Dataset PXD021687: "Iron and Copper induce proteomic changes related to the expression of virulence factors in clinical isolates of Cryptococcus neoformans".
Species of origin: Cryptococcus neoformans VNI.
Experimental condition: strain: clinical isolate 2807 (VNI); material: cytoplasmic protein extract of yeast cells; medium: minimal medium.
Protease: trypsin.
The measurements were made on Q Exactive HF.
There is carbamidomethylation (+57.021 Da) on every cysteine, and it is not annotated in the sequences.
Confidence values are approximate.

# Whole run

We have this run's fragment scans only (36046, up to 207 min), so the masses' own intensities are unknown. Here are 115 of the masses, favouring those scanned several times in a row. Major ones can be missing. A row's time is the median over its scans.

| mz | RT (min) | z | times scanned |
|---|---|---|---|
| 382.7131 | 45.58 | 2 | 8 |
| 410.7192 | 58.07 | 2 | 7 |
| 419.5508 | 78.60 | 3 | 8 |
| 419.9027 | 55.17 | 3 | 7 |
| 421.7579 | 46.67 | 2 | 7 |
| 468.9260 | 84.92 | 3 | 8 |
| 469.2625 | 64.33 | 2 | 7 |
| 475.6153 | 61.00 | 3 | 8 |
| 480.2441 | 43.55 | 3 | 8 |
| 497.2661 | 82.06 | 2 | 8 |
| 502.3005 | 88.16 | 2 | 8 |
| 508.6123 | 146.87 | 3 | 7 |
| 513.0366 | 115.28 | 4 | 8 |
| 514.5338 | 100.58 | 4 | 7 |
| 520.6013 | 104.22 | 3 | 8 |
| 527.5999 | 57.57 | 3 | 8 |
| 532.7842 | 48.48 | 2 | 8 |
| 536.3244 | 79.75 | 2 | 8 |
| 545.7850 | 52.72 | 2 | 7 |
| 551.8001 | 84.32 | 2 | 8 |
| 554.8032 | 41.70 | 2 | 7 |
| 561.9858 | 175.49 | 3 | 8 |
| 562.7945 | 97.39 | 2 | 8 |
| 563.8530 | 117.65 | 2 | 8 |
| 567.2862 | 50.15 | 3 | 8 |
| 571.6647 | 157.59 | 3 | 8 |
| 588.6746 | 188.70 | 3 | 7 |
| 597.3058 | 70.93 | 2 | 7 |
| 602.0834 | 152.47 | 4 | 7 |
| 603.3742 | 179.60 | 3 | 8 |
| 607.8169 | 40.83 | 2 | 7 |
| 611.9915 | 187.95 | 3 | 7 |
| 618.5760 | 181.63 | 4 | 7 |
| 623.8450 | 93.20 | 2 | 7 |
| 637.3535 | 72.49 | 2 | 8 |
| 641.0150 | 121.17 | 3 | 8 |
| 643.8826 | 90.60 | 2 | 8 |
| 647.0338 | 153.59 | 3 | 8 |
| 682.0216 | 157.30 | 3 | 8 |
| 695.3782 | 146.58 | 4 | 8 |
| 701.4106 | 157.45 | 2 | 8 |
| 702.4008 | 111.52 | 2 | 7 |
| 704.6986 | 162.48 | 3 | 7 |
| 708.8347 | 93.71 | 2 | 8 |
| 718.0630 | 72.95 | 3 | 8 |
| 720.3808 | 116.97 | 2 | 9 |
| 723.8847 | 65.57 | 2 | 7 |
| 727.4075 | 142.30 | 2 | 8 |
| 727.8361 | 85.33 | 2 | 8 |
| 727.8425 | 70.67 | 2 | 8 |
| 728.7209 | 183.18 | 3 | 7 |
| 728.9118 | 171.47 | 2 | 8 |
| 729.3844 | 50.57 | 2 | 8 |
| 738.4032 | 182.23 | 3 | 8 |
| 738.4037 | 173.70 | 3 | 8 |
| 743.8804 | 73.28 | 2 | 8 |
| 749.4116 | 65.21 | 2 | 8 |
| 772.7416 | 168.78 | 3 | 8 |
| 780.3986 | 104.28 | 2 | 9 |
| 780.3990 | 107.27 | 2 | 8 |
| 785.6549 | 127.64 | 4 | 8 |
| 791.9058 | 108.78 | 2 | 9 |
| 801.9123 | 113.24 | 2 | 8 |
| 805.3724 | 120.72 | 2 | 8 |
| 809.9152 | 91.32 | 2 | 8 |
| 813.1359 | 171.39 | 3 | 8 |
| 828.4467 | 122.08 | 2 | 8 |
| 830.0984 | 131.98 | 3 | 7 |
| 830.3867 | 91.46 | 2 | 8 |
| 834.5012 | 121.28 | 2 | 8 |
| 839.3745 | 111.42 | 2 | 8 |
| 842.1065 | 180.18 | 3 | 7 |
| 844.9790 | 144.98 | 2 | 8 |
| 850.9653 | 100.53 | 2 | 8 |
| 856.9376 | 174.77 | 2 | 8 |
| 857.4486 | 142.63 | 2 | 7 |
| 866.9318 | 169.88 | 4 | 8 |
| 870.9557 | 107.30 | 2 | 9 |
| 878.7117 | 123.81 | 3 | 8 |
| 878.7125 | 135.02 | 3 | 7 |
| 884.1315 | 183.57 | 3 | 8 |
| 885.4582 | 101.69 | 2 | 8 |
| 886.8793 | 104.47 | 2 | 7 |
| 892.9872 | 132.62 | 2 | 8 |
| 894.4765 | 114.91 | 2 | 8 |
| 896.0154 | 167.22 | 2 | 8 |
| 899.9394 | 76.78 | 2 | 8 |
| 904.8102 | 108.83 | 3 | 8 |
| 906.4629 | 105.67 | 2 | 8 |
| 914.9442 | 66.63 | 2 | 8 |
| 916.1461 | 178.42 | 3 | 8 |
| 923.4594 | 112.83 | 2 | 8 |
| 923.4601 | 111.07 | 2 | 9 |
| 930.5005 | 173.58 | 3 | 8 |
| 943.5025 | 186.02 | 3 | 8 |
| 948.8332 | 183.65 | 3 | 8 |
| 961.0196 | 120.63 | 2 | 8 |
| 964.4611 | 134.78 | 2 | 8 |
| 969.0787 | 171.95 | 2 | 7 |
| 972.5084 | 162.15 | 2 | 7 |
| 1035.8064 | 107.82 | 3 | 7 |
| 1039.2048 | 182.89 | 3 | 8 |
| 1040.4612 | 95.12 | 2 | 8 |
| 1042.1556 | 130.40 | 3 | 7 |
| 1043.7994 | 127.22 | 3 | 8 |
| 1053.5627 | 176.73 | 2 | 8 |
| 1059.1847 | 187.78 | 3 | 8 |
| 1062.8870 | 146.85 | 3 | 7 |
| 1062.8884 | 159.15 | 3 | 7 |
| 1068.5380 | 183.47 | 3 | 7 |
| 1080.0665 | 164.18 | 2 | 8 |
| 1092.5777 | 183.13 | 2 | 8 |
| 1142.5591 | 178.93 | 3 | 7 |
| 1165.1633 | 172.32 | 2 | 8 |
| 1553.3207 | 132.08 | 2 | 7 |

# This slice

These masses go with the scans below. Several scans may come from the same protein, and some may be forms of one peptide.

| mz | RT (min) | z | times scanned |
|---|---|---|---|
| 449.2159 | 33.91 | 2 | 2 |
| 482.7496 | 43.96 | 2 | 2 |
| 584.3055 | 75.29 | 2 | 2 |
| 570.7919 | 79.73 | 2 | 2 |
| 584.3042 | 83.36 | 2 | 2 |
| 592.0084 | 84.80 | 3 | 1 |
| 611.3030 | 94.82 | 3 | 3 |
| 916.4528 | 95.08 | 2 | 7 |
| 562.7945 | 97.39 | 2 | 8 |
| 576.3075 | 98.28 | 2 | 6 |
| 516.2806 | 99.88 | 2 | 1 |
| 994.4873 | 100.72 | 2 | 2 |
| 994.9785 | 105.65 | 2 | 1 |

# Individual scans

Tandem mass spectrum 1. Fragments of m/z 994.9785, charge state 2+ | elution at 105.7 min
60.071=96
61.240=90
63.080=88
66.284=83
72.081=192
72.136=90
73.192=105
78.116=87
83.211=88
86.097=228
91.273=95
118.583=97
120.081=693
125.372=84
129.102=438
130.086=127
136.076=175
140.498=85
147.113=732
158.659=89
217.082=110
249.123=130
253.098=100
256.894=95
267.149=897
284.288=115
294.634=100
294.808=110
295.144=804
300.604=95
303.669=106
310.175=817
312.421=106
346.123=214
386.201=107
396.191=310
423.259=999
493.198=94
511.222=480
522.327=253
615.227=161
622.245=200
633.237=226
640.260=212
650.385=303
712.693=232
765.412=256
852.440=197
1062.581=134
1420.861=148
Ranking: {"FFTDEEGTPLSN[+0.9840]GAVLYK": "99%"}
Protein: Argonaute (CNAG_04609, J9VW13)
What each peak is:
y3: 423.259
a2: 267.149
y2: 310.175
b2: 295.144
y1: 147.113
imm F: 120.081
b4: 511.222
y1-18: 129.102
b3: 396.191
y6: 650.385
y7: 765.412
y4: 522.327
imm L/I: 86.097
internal TDE: 346.123
b5: 640.260
b5-18: 622.245
y8: 852.440
imm V: 72.081
imm Y: 136.076
y10: 1062.581
internal FT: 249.123
y1-17: 130.086
internal TD: 217.082

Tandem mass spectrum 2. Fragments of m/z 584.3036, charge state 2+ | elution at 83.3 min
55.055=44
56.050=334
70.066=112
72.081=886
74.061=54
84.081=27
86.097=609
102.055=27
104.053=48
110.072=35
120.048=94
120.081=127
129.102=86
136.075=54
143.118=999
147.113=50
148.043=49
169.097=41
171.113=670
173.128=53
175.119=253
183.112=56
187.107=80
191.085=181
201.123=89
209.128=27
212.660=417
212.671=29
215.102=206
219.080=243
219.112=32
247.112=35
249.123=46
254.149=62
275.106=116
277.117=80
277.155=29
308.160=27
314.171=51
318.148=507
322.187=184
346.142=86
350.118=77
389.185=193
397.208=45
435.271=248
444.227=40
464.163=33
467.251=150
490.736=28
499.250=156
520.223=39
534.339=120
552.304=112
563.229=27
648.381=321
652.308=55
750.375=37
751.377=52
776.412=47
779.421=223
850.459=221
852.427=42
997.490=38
Ranking: {"AVM[+15.9949]AMNVLFR": "99%"}
Protein: Argonaute (CNAG_04609, J9VW13)
What each peak is:
a2: 143.118
imm V: 72.081
b2: 171.113
imm L/I: 86.097
b3: 318.148
y5: 648.381
y1: 175.119
y3: 435.271
internal M[+15.9949]A: 219.080
y6: 779.421
y7: 850.459
b4: 389.185
y2: 322.187
internal M[+15.9949]A-28: 191.085
y8^2: 499.250
y8-64^2: 467.251
imm F: 120.081
y4: 534.339
p-64^2: 552.304
internal M[+15.9949]AM: 350.118
b3-64: 254.149
imm M: 104.053
b5: 520.223
y8: 997.490
internal VM[+15.9949]: 247.112
internal M[+15.9949]AMN: 464.163
y8-17^2: 490.736

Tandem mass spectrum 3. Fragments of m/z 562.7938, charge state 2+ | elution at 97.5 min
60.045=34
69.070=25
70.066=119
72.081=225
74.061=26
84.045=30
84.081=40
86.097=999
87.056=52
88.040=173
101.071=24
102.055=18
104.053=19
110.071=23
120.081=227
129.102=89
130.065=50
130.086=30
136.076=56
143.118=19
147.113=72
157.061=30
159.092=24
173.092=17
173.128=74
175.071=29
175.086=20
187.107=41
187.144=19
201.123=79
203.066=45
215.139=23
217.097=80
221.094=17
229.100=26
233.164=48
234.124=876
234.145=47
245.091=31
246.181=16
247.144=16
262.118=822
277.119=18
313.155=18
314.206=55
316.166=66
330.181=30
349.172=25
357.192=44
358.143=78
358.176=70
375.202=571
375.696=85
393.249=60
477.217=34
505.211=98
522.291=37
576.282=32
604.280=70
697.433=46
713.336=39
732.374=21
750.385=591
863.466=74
Ranking: {"NFIPMEFVK": "99%"}
Protein: Argonaute (CNAG_04609, J9VW13)
What each peak is:
imm L/I: 86.097
a2: 234.124
b2: 262.118
y6: 750.385
b3: 375.202
imm F: 120.081
imm V: 72.081
imm P: 70.066
internal PMEF: 505.211
y1-18: 129.102
y6^2: 375.696
internal PME: 358.143
y7: 863.466
y1: 147.113
b3-17: 358.176
internal PMEFV: 604.280
y3: 393.249
a1: 87.056
b3-18: 357.192
imm K-17: 84.081
y4: 522.291
b2-17: 245.091
imm E-18: 84.045
y1-17: 130.086
internal PM: 229.100
y6-18: 732.374
imm M: 104.053
internal EF: 277.119
imm E: 102.055
y2: 246.181
internal FV: 247.144

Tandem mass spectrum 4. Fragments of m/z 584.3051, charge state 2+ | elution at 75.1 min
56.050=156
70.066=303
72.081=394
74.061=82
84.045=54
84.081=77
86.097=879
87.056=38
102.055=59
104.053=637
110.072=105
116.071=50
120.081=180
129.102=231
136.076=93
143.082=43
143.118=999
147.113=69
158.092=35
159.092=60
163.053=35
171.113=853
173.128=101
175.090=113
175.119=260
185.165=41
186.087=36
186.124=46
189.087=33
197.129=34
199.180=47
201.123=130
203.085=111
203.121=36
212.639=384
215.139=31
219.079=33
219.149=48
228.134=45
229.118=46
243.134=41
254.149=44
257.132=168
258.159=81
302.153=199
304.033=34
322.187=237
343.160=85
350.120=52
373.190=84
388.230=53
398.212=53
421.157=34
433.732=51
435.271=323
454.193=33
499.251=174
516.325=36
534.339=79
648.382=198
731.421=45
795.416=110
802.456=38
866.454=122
The same precursor as scan 2, but 8 min earlier. A modification may sit on another residue here, which would move the fragments between the two sites. Shared peaks include scan 2's b2, y1, y2, y3, y4, y5 and y8^2.
Ranking: {"AVMAM[+15.9949]NVLFR": "99%"}
Protein: Argonaute (CNAG_04609, J9VW13)
What each peak is:
a2: 143.118
imm L/I: 86.097
b2: 171.113
imm M: 104.053
imm V: 72.081
y3: 435.271
y1: 175.119
y2: 322.187
b3: 302.153
y5: 648.382
imm F: 120.081
y8^2: 499.251
y7: 866.454
internal MA-28: 175.090
internal MA: 203.085
y6: 795.416
b4: 373.190
y4: 534.339
y6^2: 398.212
internal MAM[+15.9949]: 350.120
y7^2: 433.732
y6-64: 731.421
imm N: 87.056
y7-64: 802.456
y4-18: 516.325
y1-17: 158.092
internal AM[+15.9949]: 219.079

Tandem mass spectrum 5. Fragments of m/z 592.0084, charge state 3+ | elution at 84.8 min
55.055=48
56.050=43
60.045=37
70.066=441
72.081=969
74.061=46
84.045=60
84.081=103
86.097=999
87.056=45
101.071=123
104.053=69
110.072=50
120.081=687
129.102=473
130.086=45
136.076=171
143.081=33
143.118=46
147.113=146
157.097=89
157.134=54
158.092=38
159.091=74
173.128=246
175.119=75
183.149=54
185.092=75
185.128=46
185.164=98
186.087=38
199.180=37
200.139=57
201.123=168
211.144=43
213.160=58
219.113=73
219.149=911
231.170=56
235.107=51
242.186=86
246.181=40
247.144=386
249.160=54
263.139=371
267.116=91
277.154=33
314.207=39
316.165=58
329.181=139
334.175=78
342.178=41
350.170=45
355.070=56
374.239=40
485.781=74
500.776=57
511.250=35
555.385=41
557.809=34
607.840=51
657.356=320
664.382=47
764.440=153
Ranking: {"VFSIIKLTSQPADNIK": "90%"}
Protein: Argonaute (CNAG_04609, J9VW13)
What each peak is:
imm L/I: 86.097
imm V: 72.081
a2: 219.149
imm F: 120.081
y1-18: 129.102
imm P: 70.066
b2: 247.144
y6: 657.356
internal SI-28: 173.128
internal SI: 201.123
y14^2: 764.440
y1: 147.113
y6^2: 329.181
imm Q: 101.071
imm K-17: 84.081
y2-18: 242.186
b3: 334.175
imm Q-17: 84.045
b3-18: 316.165
y11^2: 607.840
internal FS: 235.107
y12^2: 664.382
y1^2: 74.061
y1-17: 130.086
imm N: 87.056
y3: 374.239
internal SII: 314.207
imm S: 60.045
internal PADNI: 511.250

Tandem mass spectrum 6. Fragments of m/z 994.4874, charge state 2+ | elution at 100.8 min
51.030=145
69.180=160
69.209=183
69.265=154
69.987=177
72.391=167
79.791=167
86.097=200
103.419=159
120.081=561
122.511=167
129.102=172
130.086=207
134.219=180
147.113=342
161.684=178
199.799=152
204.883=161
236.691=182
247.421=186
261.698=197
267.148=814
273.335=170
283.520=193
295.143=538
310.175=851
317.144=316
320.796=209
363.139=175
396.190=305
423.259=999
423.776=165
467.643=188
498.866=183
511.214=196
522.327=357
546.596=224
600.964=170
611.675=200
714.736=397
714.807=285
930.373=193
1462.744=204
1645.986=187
Relative to scan 1, the neutral mass is about 0.98 Da lighter. The peaks in common include scan 1's b2, b3, b4, y1, y2, y3 and y4.
Ranking: {"FFTDEEGTPLSNGAVLYK": "90%"}
Protein: Argonaute (CNAG_04609, J9VW13)
What each peak is:
y3: 423.259
y2: 310.175
a2: 267.148
imm F: 120.081
b2: 295.143
y4: 522.327
y1: 147.113
b3: 396.190
y1-17: 130.086
imm L/I: 86.097
b4: 511.214
y1-18: 129.102

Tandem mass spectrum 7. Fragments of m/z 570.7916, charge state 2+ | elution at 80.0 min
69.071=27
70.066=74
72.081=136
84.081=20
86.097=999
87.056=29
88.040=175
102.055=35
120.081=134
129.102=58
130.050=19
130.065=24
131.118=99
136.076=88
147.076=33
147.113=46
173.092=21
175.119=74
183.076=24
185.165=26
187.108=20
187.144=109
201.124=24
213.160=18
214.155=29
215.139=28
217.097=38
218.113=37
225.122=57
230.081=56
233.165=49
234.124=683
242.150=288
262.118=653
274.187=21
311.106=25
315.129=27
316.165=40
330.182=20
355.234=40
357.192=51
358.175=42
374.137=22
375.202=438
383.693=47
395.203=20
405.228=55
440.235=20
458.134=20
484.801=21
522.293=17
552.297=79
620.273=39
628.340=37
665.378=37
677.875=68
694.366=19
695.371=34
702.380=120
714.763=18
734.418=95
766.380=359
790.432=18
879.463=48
Relative to scan 3, this peptide measures about 16.00 Da heavier. The peaks in common include scan 3's b2, b3, y1 and y4. Shifted by that mass, divided by the ion's charge: scan 3's y6 to 766.380, y6^2 to 383.693, y7 to 879.463.
Ranking: {"NFIPM[+15.9949]EFVK": "95%"}
Protein: Argonaute (CNAG_04609, J9VW13)
What each peak is:
imm L/I: 86.097
a2: 234.124
b2: 262.118
b3: 375.202
y6: 766.380
imm V: 72.081
imm F: 120.081
y6-64: 702.380
imm P: 70.066
y1-18: 129.102
b3-18: 357.192
y7: 879.463
y6^2: 383.693
y1: 147.113
b3-17: 358.175
internal PM[+15.9949]EFV: 620.273
imm E: 102.055
a1: 87.056
internal PM[+15.9949]E: 374.137
y7^2: 440.235
imm K-17: 84.081
y4: 522.293

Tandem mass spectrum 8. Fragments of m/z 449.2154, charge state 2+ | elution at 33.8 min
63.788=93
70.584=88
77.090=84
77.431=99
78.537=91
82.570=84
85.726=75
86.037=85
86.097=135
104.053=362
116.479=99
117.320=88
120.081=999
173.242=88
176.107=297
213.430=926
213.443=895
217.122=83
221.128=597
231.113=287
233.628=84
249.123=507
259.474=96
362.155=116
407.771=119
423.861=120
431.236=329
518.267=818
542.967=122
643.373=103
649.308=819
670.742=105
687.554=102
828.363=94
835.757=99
Ranking: {"FTMSGAAGR": "90%"}
Protein: Argonaute (CNAG_04609, J9VW13)
What each peak is:
imm F: 120.081
y7: 649.308
y6: 518.267
a2: 221.128
b2: 249.123
imm M: 104.053
y5: 431.236
b2-18: 231.113
b3-18: 362.155

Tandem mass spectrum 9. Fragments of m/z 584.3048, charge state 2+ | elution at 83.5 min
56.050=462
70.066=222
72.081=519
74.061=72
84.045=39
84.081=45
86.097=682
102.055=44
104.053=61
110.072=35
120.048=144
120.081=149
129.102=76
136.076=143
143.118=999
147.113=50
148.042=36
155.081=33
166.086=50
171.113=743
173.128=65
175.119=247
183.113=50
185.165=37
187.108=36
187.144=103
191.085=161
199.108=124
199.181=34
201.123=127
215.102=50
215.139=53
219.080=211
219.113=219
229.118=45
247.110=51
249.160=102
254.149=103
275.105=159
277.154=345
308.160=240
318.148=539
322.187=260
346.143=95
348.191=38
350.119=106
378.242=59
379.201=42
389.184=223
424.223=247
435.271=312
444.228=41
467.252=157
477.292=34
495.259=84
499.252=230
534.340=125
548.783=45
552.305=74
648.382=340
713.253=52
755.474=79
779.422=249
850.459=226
The same precursor as scan 4, but 8 min later. A modification may sit on another residue here, which would move the fragments between the two sites. The peaks in common include scan 4's b2, y1, y2, y3, y4, y5 and y8^2.
Ranking: {"AVM[+15.9949]AMNVLFR": "99%"}
Protein: Argonaute (CNAG_04609, J9VW13)
What each peak is:
a2: 143.118
b2: 171.113
imm L/I: 86.097
b3: 318.148
imm V: 72.081
y5: 648.382
y3: 435.271
y2: 322.187
y6: 779.422
y1: 175.119
y8^2: 499.252
y7: 850.459
b4: 389.184
internal M[+15.9949]A: 219.080
internal M[+15.9949]A-28: 191.085
y8-64^2: 467.252
imm F: 120.081
y4: 534.340
internal M[+15.9949]AM: 350.119
b3-64: 254.149
p-64^2: 552.305
imm M: 104.053
internal VM[+15.9949]: 247.110
y9^2: 548.783

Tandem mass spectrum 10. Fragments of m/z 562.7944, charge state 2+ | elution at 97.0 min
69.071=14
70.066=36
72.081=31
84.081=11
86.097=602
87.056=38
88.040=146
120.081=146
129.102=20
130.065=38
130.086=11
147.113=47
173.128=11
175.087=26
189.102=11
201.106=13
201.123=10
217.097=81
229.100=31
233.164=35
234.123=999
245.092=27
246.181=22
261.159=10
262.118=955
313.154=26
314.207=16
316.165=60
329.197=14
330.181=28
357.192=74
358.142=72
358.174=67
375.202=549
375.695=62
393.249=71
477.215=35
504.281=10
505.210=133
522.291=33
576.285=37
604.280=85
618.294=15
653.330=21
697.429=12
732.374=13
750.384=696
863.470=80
The same precursor as scan 3. Shared peaks include scan 3's b3, y1, y2, y3, y4, y6, y6^2 and y7.
Ranking: {"NFIPMEFVK": "99%"}
Protein: Argonaute (CNAG_04609, J9VW13)
What each peak is:
a2: 234.123
b2: 262.118
y6: 750.384
imm L/I: 86.097
b3: 375.202
imm F: 120.081
internal PMEF: 505.210
internal PMEFV: 604.280
y7: 863.470
b3-18: 357.192
internal PME: 358.142
y3: 393.249
b3-17: 358.174
y6^2: 375.695
y1: 147.113
a1: 87.056
imm P: 70.066
internal FI-28: 233.164
y4: 522.291
internal PM: 229.100
imm V: 72.081
b2-17: 245.092
y2: 246.181
y5: 653.330
y1-18: 129.102
y6-18: 732.374
internal PM-28: 201.106
imm K-17: 84.081
y1-17: 130.086
internal FI: 261.159
y4-18: 504.281

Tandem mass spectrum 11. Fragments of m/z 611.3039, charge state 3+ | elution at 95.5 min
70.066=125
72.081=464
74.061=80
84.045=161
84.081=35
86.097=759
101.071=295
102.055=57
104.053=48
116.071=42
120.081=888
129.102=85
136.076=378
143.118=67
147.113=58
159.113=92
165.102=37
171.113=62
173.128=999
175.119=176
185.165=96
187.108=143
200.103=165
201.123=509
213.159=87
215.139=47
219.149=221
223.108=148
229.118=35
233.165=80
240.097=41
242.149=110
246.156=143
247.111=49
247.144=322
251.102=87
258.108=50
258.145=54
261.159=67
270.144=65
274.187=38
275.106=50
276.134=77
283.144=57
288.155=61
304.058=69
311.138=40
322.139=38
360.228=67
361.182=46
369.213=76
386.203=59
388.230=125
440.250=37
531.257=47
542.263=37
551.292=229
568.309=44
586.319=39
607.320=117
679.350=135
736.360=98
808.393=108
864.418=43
Ranking: {"TVSVAQYFQEQYNVR": "99%"}
Protein: Argonaute (CNAG_04609, J9VW13)
What each peak is:
a2: 173.128
imm F: 120.081
b2: 201.123
imm V: 72.081
imm Y: 136.076
imm Q: 101.071
y4: 551.292
y1: 175.119
internal AQ: 200.103
imm E-18: 84.045
internal VS: 187.108
y5: 679.350
y3: 388.230
y6: 808.393
internal VS-28: 159.113
a1: 74.061
internal FQ: 276.134
b4-18: 369.213
internal VA-28: 143.118
b3-18: 270.144
internal VA: 171.113
b3: 288.155
internal SVAQ: 386.203
internal YF-28: 283.144
imm E: 102.055
internal SVA: 258.145
internal QE: 258.108
b6-18: 568.309
internal QE-18: 240.097
internal YF: 311.138
b6: 586.319
y2: 274.187
b5-18: 440.250
y8^2: 542.263

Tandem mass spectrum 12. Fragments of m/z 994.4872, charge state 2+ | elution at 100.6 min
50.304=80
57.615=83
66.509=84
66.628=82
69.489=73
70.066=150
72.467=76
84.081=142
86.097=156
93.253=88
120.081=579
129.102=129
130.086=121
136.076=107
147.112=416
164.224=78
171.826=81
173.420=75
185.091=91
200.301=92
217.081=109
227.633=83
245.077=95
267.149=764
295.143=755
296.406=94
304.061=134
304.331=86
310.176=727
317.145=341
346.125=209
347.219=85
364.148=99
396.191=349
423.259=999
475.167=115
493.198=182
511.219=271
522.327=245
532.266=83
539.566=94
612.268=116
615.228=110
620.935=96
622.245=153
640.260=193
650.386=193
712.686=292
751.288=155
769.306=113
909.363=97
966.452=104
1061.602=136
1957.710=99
The same precursor as scan 6 and at about the same time. Recurring here: that scan's b2, b3, b4, y1, y2, y3 and y4.
Ranking: {"FFTDEEGTPLSNGAVLYK": "99%"}
Protein: Argonaute (CNAG_04609, J9VW13)
What each peak is:
y3: 423.259
a2: 267.149
b2: 295.143
y2: 310.176
imm F: 120.081
y1: 147.112
b3: 396.191
b4: 511.219
y4: 522.327
internal TDE: 346.125
b5: 640.260
y6: 650.386
imm L/I: 86.097
b6-18: 751.288
b5-18: 622.245
imm P: 70.066
imm K-17: 84.081
y10: 1061.602
y1-18: 129.102
y1-17: 130.086
a5: 612.268
internal TDEE: 475.167
b6: 769.306
internal TD: 217.081
imm Y: 136.076
internal FTD: 364.148
b8-18: 909.363
internal DE: 245.077

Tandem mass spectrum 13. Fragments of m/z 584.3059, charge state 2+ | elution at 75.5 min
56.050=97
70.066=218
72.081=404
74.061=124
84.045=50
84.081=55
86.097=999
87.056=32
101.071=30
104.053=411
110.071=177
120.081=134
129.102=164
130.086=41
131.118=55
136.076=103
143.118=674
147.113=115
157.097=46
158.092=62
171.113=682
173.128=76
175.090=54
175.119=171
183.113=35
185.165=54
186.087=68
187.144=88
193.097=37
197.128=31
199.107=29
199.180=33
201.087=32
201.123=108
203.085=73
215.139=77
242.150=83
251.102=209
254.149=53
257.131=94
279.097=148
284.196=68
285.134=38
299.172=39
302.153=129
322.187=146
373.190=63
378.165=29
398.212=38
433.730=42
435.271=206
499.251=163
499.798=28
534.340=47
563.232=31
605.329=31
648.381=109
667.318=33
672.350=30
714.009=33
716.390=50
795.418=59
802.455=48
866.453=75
Same precursor as scan 4 and at about the same time. Shared peaks include scan 4's y3, y4, y5, y6, y6^2, y7, y7^2 and y8^2.
Ranking: {"AVMAM[+15.9949]NVLFR": "99%"}
Protein: Argonaute (CNAG_04609, J9VW13)
What each peak is:
imm L/I: 86.097
b2: 171.113
a2: 143.118
imm M: 104.053
imm V: 72.081
y3: 435.271
y1: 175.119
y8^2: 499.251
y2: 322.187
imm F: 120.081
b3: 302.153
y5: 648.381
y7: 866.453
internal MA: 203.085
b4: 373.190
y1-17: 158.092
y6: 795.418
internal MA-28: 175.090
y7-64: 802.455
y4: 534.340
y7^2: 433.730
y6^2: 398.212
imm N: 87.056

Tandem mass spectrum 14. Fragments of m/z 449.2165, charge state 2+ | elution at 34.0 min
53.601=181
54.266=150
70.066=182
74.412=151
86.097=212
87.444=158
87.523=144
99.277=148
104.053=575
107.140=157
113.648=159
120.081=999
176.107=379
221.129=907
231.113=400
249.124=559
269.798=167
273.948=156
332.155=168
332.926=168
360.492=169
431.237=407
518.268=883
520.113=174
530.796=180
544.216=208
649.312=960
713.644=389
Same precursor as scan 8 and at about the same time. Recurring here: scan 8's b2, y5, y6 and y7.
Ranking: {"FTMSGAAGR": "90%"}
Protein: Argonaute (CNAG_04609, J9VW13)
What each peak is:
imm F: 120.081
y7: 649.312
a2: 221.129
y6: 518.268
imm M: 104.053
b2: 249.124
y5: 431.237
b2-18: 231.113

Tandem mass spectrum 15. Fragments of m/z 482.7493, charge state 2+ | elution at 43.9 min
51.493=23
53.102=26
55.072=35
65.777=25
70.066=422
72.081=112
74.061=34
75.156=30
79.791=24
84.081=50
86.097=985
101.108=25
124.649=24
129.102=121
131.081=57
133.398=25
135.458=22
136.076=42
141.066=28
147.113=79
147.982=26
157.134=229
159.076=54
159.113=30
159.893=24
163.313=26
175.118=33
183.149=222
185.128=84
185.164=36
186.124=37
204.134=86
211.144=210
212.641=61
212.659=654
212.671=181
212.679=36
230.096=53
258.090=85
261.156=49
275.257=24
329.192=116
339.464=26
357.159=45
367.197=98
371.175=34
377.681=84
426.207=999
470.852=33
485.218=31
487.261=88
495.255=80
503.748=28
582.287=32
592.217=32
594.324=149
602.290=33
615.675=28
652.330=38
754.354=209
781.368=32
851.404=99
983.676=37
Ranking: {"LPCVQYGK": "99%"}
Protein: Argonaute (CNAG_04609, J9VW13)
What each peak is:
y7^2: 426.207
imm L/I: 86.097
imm P: 70.066
a2: 183.149
b2: 211.144
y6: 754.354
y5: 594.324
y1-18: 129.102
imm V: 72.081
y7: 851.404
y3: 367.197
y2: 204.134
internal PC: 258.090
y6^2: 377.681
y4: 495.255
y1: 147.113
internal PC-28: 230.096
imm K-17: 84.081
internal PCV: 357.159
imm Y: 136.076
y2-18: 186.124
b3: 371.175
internal PCVQ: 485.218
imm K: 101.108

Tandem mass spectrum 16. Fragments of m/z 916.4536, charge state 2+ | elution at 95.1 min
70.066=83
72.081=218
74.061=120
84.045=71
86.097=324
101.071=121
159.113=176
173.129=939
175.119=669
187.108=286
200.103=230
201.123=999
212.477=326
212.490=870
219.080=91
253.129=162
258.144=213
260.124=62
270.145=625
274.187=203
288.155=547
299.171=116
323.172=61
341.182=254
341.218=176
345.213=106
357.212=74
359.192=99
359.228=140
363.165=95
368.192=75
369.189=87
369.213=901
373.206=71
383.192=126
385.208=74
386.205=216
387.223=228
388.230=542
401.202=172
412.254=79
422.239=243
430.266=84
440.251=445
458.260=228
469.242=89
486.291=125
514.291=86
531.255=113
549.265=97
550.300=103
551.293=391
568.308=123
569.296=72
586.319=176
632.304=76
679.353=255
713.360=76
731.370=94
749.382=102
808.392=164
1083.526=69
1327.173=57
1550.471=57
The same neutral mass as scan 11, in a different charge state and at about the same time. Recurring here: that scan's b3, b6, y1, y2, y3, y4, y5 and y6.
Ranking: {"TVSVAQYFQEQYNVR": "99%"}
Protein: Argonaute (CNAG_04609, J9VW13)
What each peak is:
b2: 201.123
a2: 173.129
b4-18: 369.213
y1: 175.119
b3-18: 270.145
b3: 288.155
y3: 388.230
b5-18: 440.251
y4: 551.293
internal VS: 187.108
y5: 679.353
internal AQ: 200.103
b4: 387.223
b5: 458.260
imm V: 72.081
internal SVAQ: 386.205
internal SVA: 258.144
y2: 274.187
internal VS-28: 159.113
b6: 586.319
y6: 808.392
a4: 359.228
b6-18: 568.308
imm Q: 101.071
a1: 74.061
internal VAQ: 299.171
b7: 749.382
internal AQY: 363.165
b7-18: 731.370
a5: 430.266
internal VSVA: 357.212
b6-17: 569.296
imm E-18: 84.045
y8: 1083.526

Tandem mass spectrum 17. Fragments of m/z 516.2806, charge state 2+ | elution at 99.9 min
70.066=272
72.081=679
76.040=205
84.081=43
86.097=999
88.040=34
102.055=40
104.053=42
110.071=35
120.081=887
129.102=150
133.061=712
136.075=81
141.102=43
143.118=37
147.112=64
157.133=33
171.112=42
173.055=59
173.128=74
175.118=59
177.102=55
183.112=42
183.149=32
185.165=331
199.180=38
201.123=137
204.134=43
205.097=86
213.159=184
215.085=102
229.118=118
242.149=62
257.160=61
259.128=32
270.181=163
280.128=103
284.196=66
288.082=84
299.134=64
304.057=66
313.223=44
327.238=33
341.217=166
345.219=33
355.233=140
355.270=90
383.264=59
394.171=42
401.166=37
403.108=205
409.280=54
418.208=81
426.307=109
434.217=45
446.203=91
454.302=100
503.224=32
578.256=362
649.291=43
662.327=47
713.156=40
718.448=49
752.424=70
Ranking: {"VLGLAPSGGFGG": "99%"}
Protein: Argonaute (CNAG_04609, J9VW13)
What each peak is:
imm L/I: 86.097
imm F: 120.081
y2: 133.061
imm V: 72.081
y7: 578.256
a2: 185.165
imm P: 70.066
y1: 76.040
b2: 213.159
b3: 270.181
internal LGLA: 355.233
a5: 426.307
y3: 280.128
b5: 454.302
internal PSGGF: 446.203
a4: 355.270
internal GF: 205.097
b9: 752.424
internal LGL: 284.196
internal PSGG: 299.134
internal GLA: 242.149
b4: 383.264
internal GF-28: 177.102
y8: 649.291
internal LG: 171.112
y5: 394.171
internal LG-28: 143.118
internal PSGGFG: 503.224

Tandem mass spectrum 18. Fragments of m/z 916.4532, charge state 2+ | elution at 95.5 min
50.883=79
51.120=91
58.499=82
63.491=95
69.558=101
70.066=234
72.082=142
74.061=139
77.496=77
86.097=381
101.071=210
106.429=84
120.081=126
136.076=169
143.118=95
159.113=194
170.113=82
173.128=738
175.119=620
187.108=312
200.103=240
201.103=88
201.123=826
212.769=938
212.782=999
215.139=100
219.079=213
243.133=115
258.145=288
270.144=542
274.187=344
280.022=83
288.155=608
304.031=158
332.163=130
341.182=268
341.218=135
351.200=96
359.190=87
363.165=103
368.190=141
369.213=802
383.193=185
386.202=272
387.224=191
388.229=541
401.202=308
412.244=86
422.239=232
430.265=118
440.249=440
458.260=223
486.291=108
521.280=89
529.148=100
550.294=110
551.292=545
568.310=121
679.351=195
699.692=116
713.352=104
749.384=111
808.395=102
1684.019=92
The same precursor as scan 16 and at about the same time. Shared peaks include that scan's b5, b7, y1, y2, y3, y4, y5 and y6.
Ranking: {"TVSVAQYFQEQYNVR": "99%"}
Protein: Argonaute (CNAG_04609, J9VW13)
What each peak is:
b2: 201.123
b4-18: 369.213
a2: 173.128
y1: 175.119
b3: 288.155
y4: 551.292
b3-18: 270.144
y3: 388.229
b5-18: 440.249
y2: 274.187
internal VS: 187.108
internal SVA: 258.145
internal SVAQ: 386.202
internal AQ: 200.103
b5: 458.260
imm Q: 101.071
y5: 679.351
internal VS-28: 159.113
b4: 387.224
imm Y: 136.076
imm V: 72.082
a1: 74.061
imm F: 120.081
b6-18: 568.310
a5: 430.265
b7: 749.384
internal AQY: 363.165
y6: 808.395

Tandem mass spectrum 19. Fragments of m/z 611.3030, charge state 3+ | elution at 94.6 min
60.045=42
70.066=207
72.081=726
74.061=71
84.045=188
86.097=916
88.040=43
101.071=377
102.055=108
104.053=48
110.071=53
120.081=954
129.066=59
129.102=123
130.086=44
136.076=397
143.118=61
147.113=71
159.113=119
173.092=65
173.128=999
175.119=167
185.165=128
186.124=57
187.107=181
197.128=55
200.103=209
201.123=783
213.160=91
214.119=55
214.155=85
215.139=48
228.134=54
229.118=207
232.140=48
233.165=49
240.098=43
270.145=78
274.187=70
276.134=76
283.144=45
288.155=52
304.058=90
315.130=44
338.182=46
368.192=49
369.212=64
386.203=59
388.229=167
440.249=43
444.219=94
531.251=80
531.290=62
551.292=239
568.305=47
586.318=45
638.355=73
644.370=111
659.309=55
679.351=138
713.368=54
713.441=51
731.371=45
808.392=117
The same precursor as scan 11. Recurring here: that scan's b3, b6, y1, y2, y3, y4, y5 and y6.
Ranking: {"TVSVAQYFQEQYNVR": "99%"}
Protein: Argonaute (CNAG_04609, J9VW13)
What each peak is:
a2: 173.128
imm F: 120.081
b2: 201.123
imm V: 72.081
imm Y: 136.076
imm Q: 101.071
y4: 551.292
internal AQ: 200.103
imm E-18: 84.045
internal VS: 187.107
y3: 388.229
y1: 175.119
y5: 679.351
internal VS-28: 159.113
y6: 808.392
imm E: 102.055
b3-18: 270.145
internal FQ: 276.134
a1: 74.061
y2: 274.187
b4-18: 369.212
internal SVAQ: 386.203
internal NV-28: 186.124
internal NV: 214.119
b3: 288.155
b6-18: 568.305
b7-18: 731.371
b6: 586.318
b5-18: 440.249
imm S: 60.045

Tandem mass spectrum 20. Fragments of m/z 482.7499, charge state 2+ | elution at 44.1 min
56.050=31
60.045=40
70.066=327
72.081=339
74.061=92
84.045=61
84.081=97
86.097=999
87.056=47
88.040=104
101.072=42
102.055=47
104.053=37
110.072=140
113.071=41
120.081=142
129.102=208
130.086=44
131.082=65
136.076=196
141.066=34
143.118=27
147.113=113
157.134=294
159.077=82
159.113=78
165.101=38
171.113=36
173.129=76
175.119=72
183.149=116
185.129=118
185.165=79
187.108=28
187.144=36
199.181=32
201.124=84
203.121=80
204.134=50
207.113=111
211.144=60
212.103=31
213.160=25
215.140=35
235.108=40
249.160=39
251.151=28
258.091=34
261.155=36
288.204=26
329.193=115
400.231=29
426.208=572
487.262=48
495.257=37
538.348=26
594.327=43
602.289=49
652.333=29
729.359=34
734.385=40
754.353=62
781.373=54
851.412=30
Same precursor as scan 15 and at about the same time. Recurring here: scan 15's b2, y1, y2, y4, y5, y6, y7 and y7^2.
Ranking: {"LPCVQYGK": "99%"}
Protein: Argonaute (CNAG_04609, J9VW13)
What each peak is:
imm L/I: 86.097
y7^2: 426.208
imm V: 72.081
imm P: 70.066
y1-18: 129.102
imm Y: 136.076
a2: 183.149
y1: 147.113
imm K-17: 84.081
y6: 754.353
imm Q-17: 84.045
b2: 211.144
y2: 204.134
y1-17: 130.086
y5: 594.327
imm Q: 101.072
y4: 495.257
internal PC: 258.091
y7: 851.412
y2-17: 187.108

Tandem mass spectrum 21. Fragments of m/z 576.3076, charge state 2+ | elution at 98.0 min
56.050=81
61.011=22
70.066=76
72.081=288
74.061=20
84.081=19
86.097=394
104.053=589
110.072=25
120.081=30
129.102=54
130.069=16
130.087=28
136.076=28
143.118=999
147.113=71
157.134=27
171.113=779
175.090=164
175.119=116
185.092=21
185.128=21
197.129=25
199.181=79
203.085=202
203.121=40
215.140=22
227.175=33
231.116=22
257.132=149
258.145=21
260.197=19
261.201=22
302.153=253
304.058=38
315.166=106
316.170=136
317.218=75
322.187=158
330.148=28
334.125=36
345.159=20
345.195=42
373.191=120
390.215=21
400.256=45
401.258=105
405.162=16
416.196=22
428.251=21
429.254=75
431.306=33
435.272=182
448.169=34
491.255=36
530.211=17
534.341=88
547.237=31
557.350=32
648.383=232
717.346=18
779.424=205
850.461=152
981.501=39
Relative to scan 2, this peptide measures about 15.99 Da lighter. The peaks in common include that scan's b2, y1, y2, y3, y4, y5, y6 and y7. Moved by the same mass, divided by the ion's charge: scan 2's b3 to 302.153, b4 to 373.191, y8 to 981.501, y8^2 to 491.255.
Ranking: {"AVMAMNVLFR": "99%"}
Protein: Argonaute (CNAG_04609, J9VW13)
What each peak is:
a2: 143.118
b2: 171.113
imm M: 104.053
imm L/I: 86.097
imm V: 72.081
b3: 302.153
y5: 648.383
y6: 779.424
internal MA: 203.085
y3: 435.272
internal MA-28: 175.090
y2: 322.187
y7: 850.461
b4: 373.191
y1: 175.119
y4: 534.341
a4: 345.195
internal VM-28: 203.121
y8: 981.501
y8^2: 491.255
internal MAM: 334.125
internal MAMN: 448.169
imm F: 120.081
internal VM: 231.116
internal AMNV: 416.196
y6^2: 390.215
internal MNV: 345.159
b7: 717.346

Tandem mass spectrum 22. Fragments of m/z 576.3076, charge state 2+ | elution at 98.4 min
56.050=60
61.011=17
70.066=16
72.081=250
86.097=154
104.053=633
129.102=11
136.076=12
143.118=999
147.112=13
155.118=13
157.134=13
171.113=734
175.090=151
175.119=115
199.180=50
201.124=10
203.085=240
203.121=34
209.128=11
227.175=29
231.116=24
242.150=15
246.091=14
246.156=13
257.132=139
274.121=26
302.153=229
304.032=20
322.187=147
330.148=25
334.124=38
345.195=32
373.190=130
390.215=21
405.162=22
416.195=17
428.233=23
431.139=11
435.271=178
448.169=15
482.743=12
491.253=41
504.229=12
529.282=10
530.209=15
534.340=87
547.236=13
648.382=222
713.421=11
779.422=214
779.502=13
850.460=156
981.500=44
Same precursor as scan 21 and at about the same time. The peaks in common include scan 21's y3, y4, y5, y6, y6^2, y7, y8 and y8^2.
Ranking: {"AVMAMNVLFR": "99%"}
Protein: Argonaute (CNAG_04609, J9VW13)
What each peak is:
a2: 143.118
b2: 171.113
imm M: 104.053
imm V: 72.081
internal MA: 203.085
b3: 302.153
y5: 648.382
y6: 779.422
y3: 435.271
y7: 850.460
imm L/I: 86.097
internal MA-28: 175.090
y2: 322.187
b4: 373.190
y1: 175.119
y4: 534.340
y8: 981.500
y8^2: 491.253
internal MAM: 334.124
internal VM-28: 203.121
a4: 345.195
internal VM: 231.116
y6^2: 390.215
internal AMNV: 416.195
internal MAMN: 448.169
internal MN: 246.091
b5: 504.229
y8-17^2: 482.743

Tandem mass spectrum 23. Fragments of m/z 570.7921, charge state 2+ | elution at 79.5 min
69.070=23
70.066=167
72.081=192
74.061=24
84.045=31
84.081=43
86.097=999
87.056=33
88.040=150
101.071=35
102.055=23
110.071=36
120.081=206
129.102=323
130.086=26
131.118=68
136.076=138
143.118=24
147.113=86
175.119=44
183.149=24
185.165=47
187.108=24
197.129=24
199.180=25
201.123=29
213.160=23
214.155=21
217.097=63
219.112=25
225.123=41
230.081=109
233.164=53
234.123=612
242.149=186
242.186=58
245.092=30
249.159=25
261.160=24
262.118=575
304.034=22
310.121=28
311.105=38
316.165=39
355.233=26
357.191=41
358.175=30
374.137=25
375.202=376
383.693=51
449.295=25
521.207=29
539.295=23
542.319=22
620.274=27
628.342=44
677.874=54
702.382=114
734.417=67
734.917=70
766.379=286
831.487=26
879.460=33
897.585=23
Same precursor as scan 7. Recurring here: scan 7's b2, b3, y1, y6, y6^2 and y7.
Ranking: {"NFIPM[+15.9949]EFVK": "90%"}
Protein: Argonaute (CNAG_04609, J9VW13)
What each peak is:
imm L/I: 86.097
a2: 234.123
b2: 262.118
b3: 375.202
y1-18: 129.102
y6: 766.379
imm F: 120.081
imm V: 72.081
imm P: 70.066
y6-64: 702.382
y1: 147.113
internal FI-28: 233.164
y6^2: 383.693
imm K-17: 84.081
b3-18: 357.191
y7: 879.460
a1: 87.056
imm E-18: 84.045
b2-17: 245.092
b3-17: 358.175
internal PM[+15.9949]EF: 521.207
internal PM[+15.9949]EFV: 620.274
y1-17: 130.086
internal PM[+15.9949]E: 374.137
internal FI: 261.160
imm E: 102.055

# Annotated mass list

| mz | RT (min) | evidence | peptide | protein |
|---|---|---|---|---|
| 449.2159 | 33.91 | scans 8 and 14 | FTMSGAAGR | Argonaute (J9VW13) |
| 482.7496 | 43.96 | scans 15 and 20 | LPCVQYGK | Argonaute (J9VW13) |
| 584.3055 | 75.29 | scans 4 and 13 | AVMAM[+15.9949]NVLFR | Argonaute (J9VW13) |
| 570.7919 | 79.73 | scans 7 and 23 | NFIPM[+15.9949]EFVK | Argonaute (J9VW13) |
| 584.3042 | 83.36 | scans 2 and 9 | AVM[+15.9949]AMNVLFR | Argonaute (J9VW13) |
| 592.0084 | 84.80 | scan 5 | VFSIIKLTSQPADNIK | Argonaute (J9VW13) |
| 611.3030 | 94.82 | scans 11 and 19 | TVSVAQYFQEQYNVR | Argonaute (J9VW13) |
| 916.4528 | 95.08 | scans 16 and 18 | TVSVAQYFQEQYNVR | Argonaute (J9VW13) |
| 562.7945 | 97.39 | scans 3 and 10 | NFIPMEFVK | Argonaute (J9VW13) |
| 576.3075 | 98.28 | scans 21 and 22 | AVMAMNVLFR | Argonaute (J9VW13) |
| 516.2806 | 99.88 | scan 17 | VLGLAPSGGFGG | Argonaute (J9VW13) |
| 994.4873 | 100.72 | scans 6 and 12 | FFTDEEGTPLSNGAVLYK | Argonaute (J9VW13) |
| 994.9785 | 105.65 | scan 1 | FFTDEEGTPLSN[+0.9840]GAVLYK | Argonaute (J9VW13) |

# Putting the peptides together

- Scans 1, 2, 3, 4, 5, 6, 7, 8, 9, 10, 11, 12, 13, 14, 15, 16, 17, 18, 19, 20, 21, 22 and 23: 8 peptides of Argonaute (CNAG_04609, J9VW13). These scans cover residues 188-197, 204-212, 214-231, 269-280, 338-353, 366-380 and 386-402 of its 927 residues.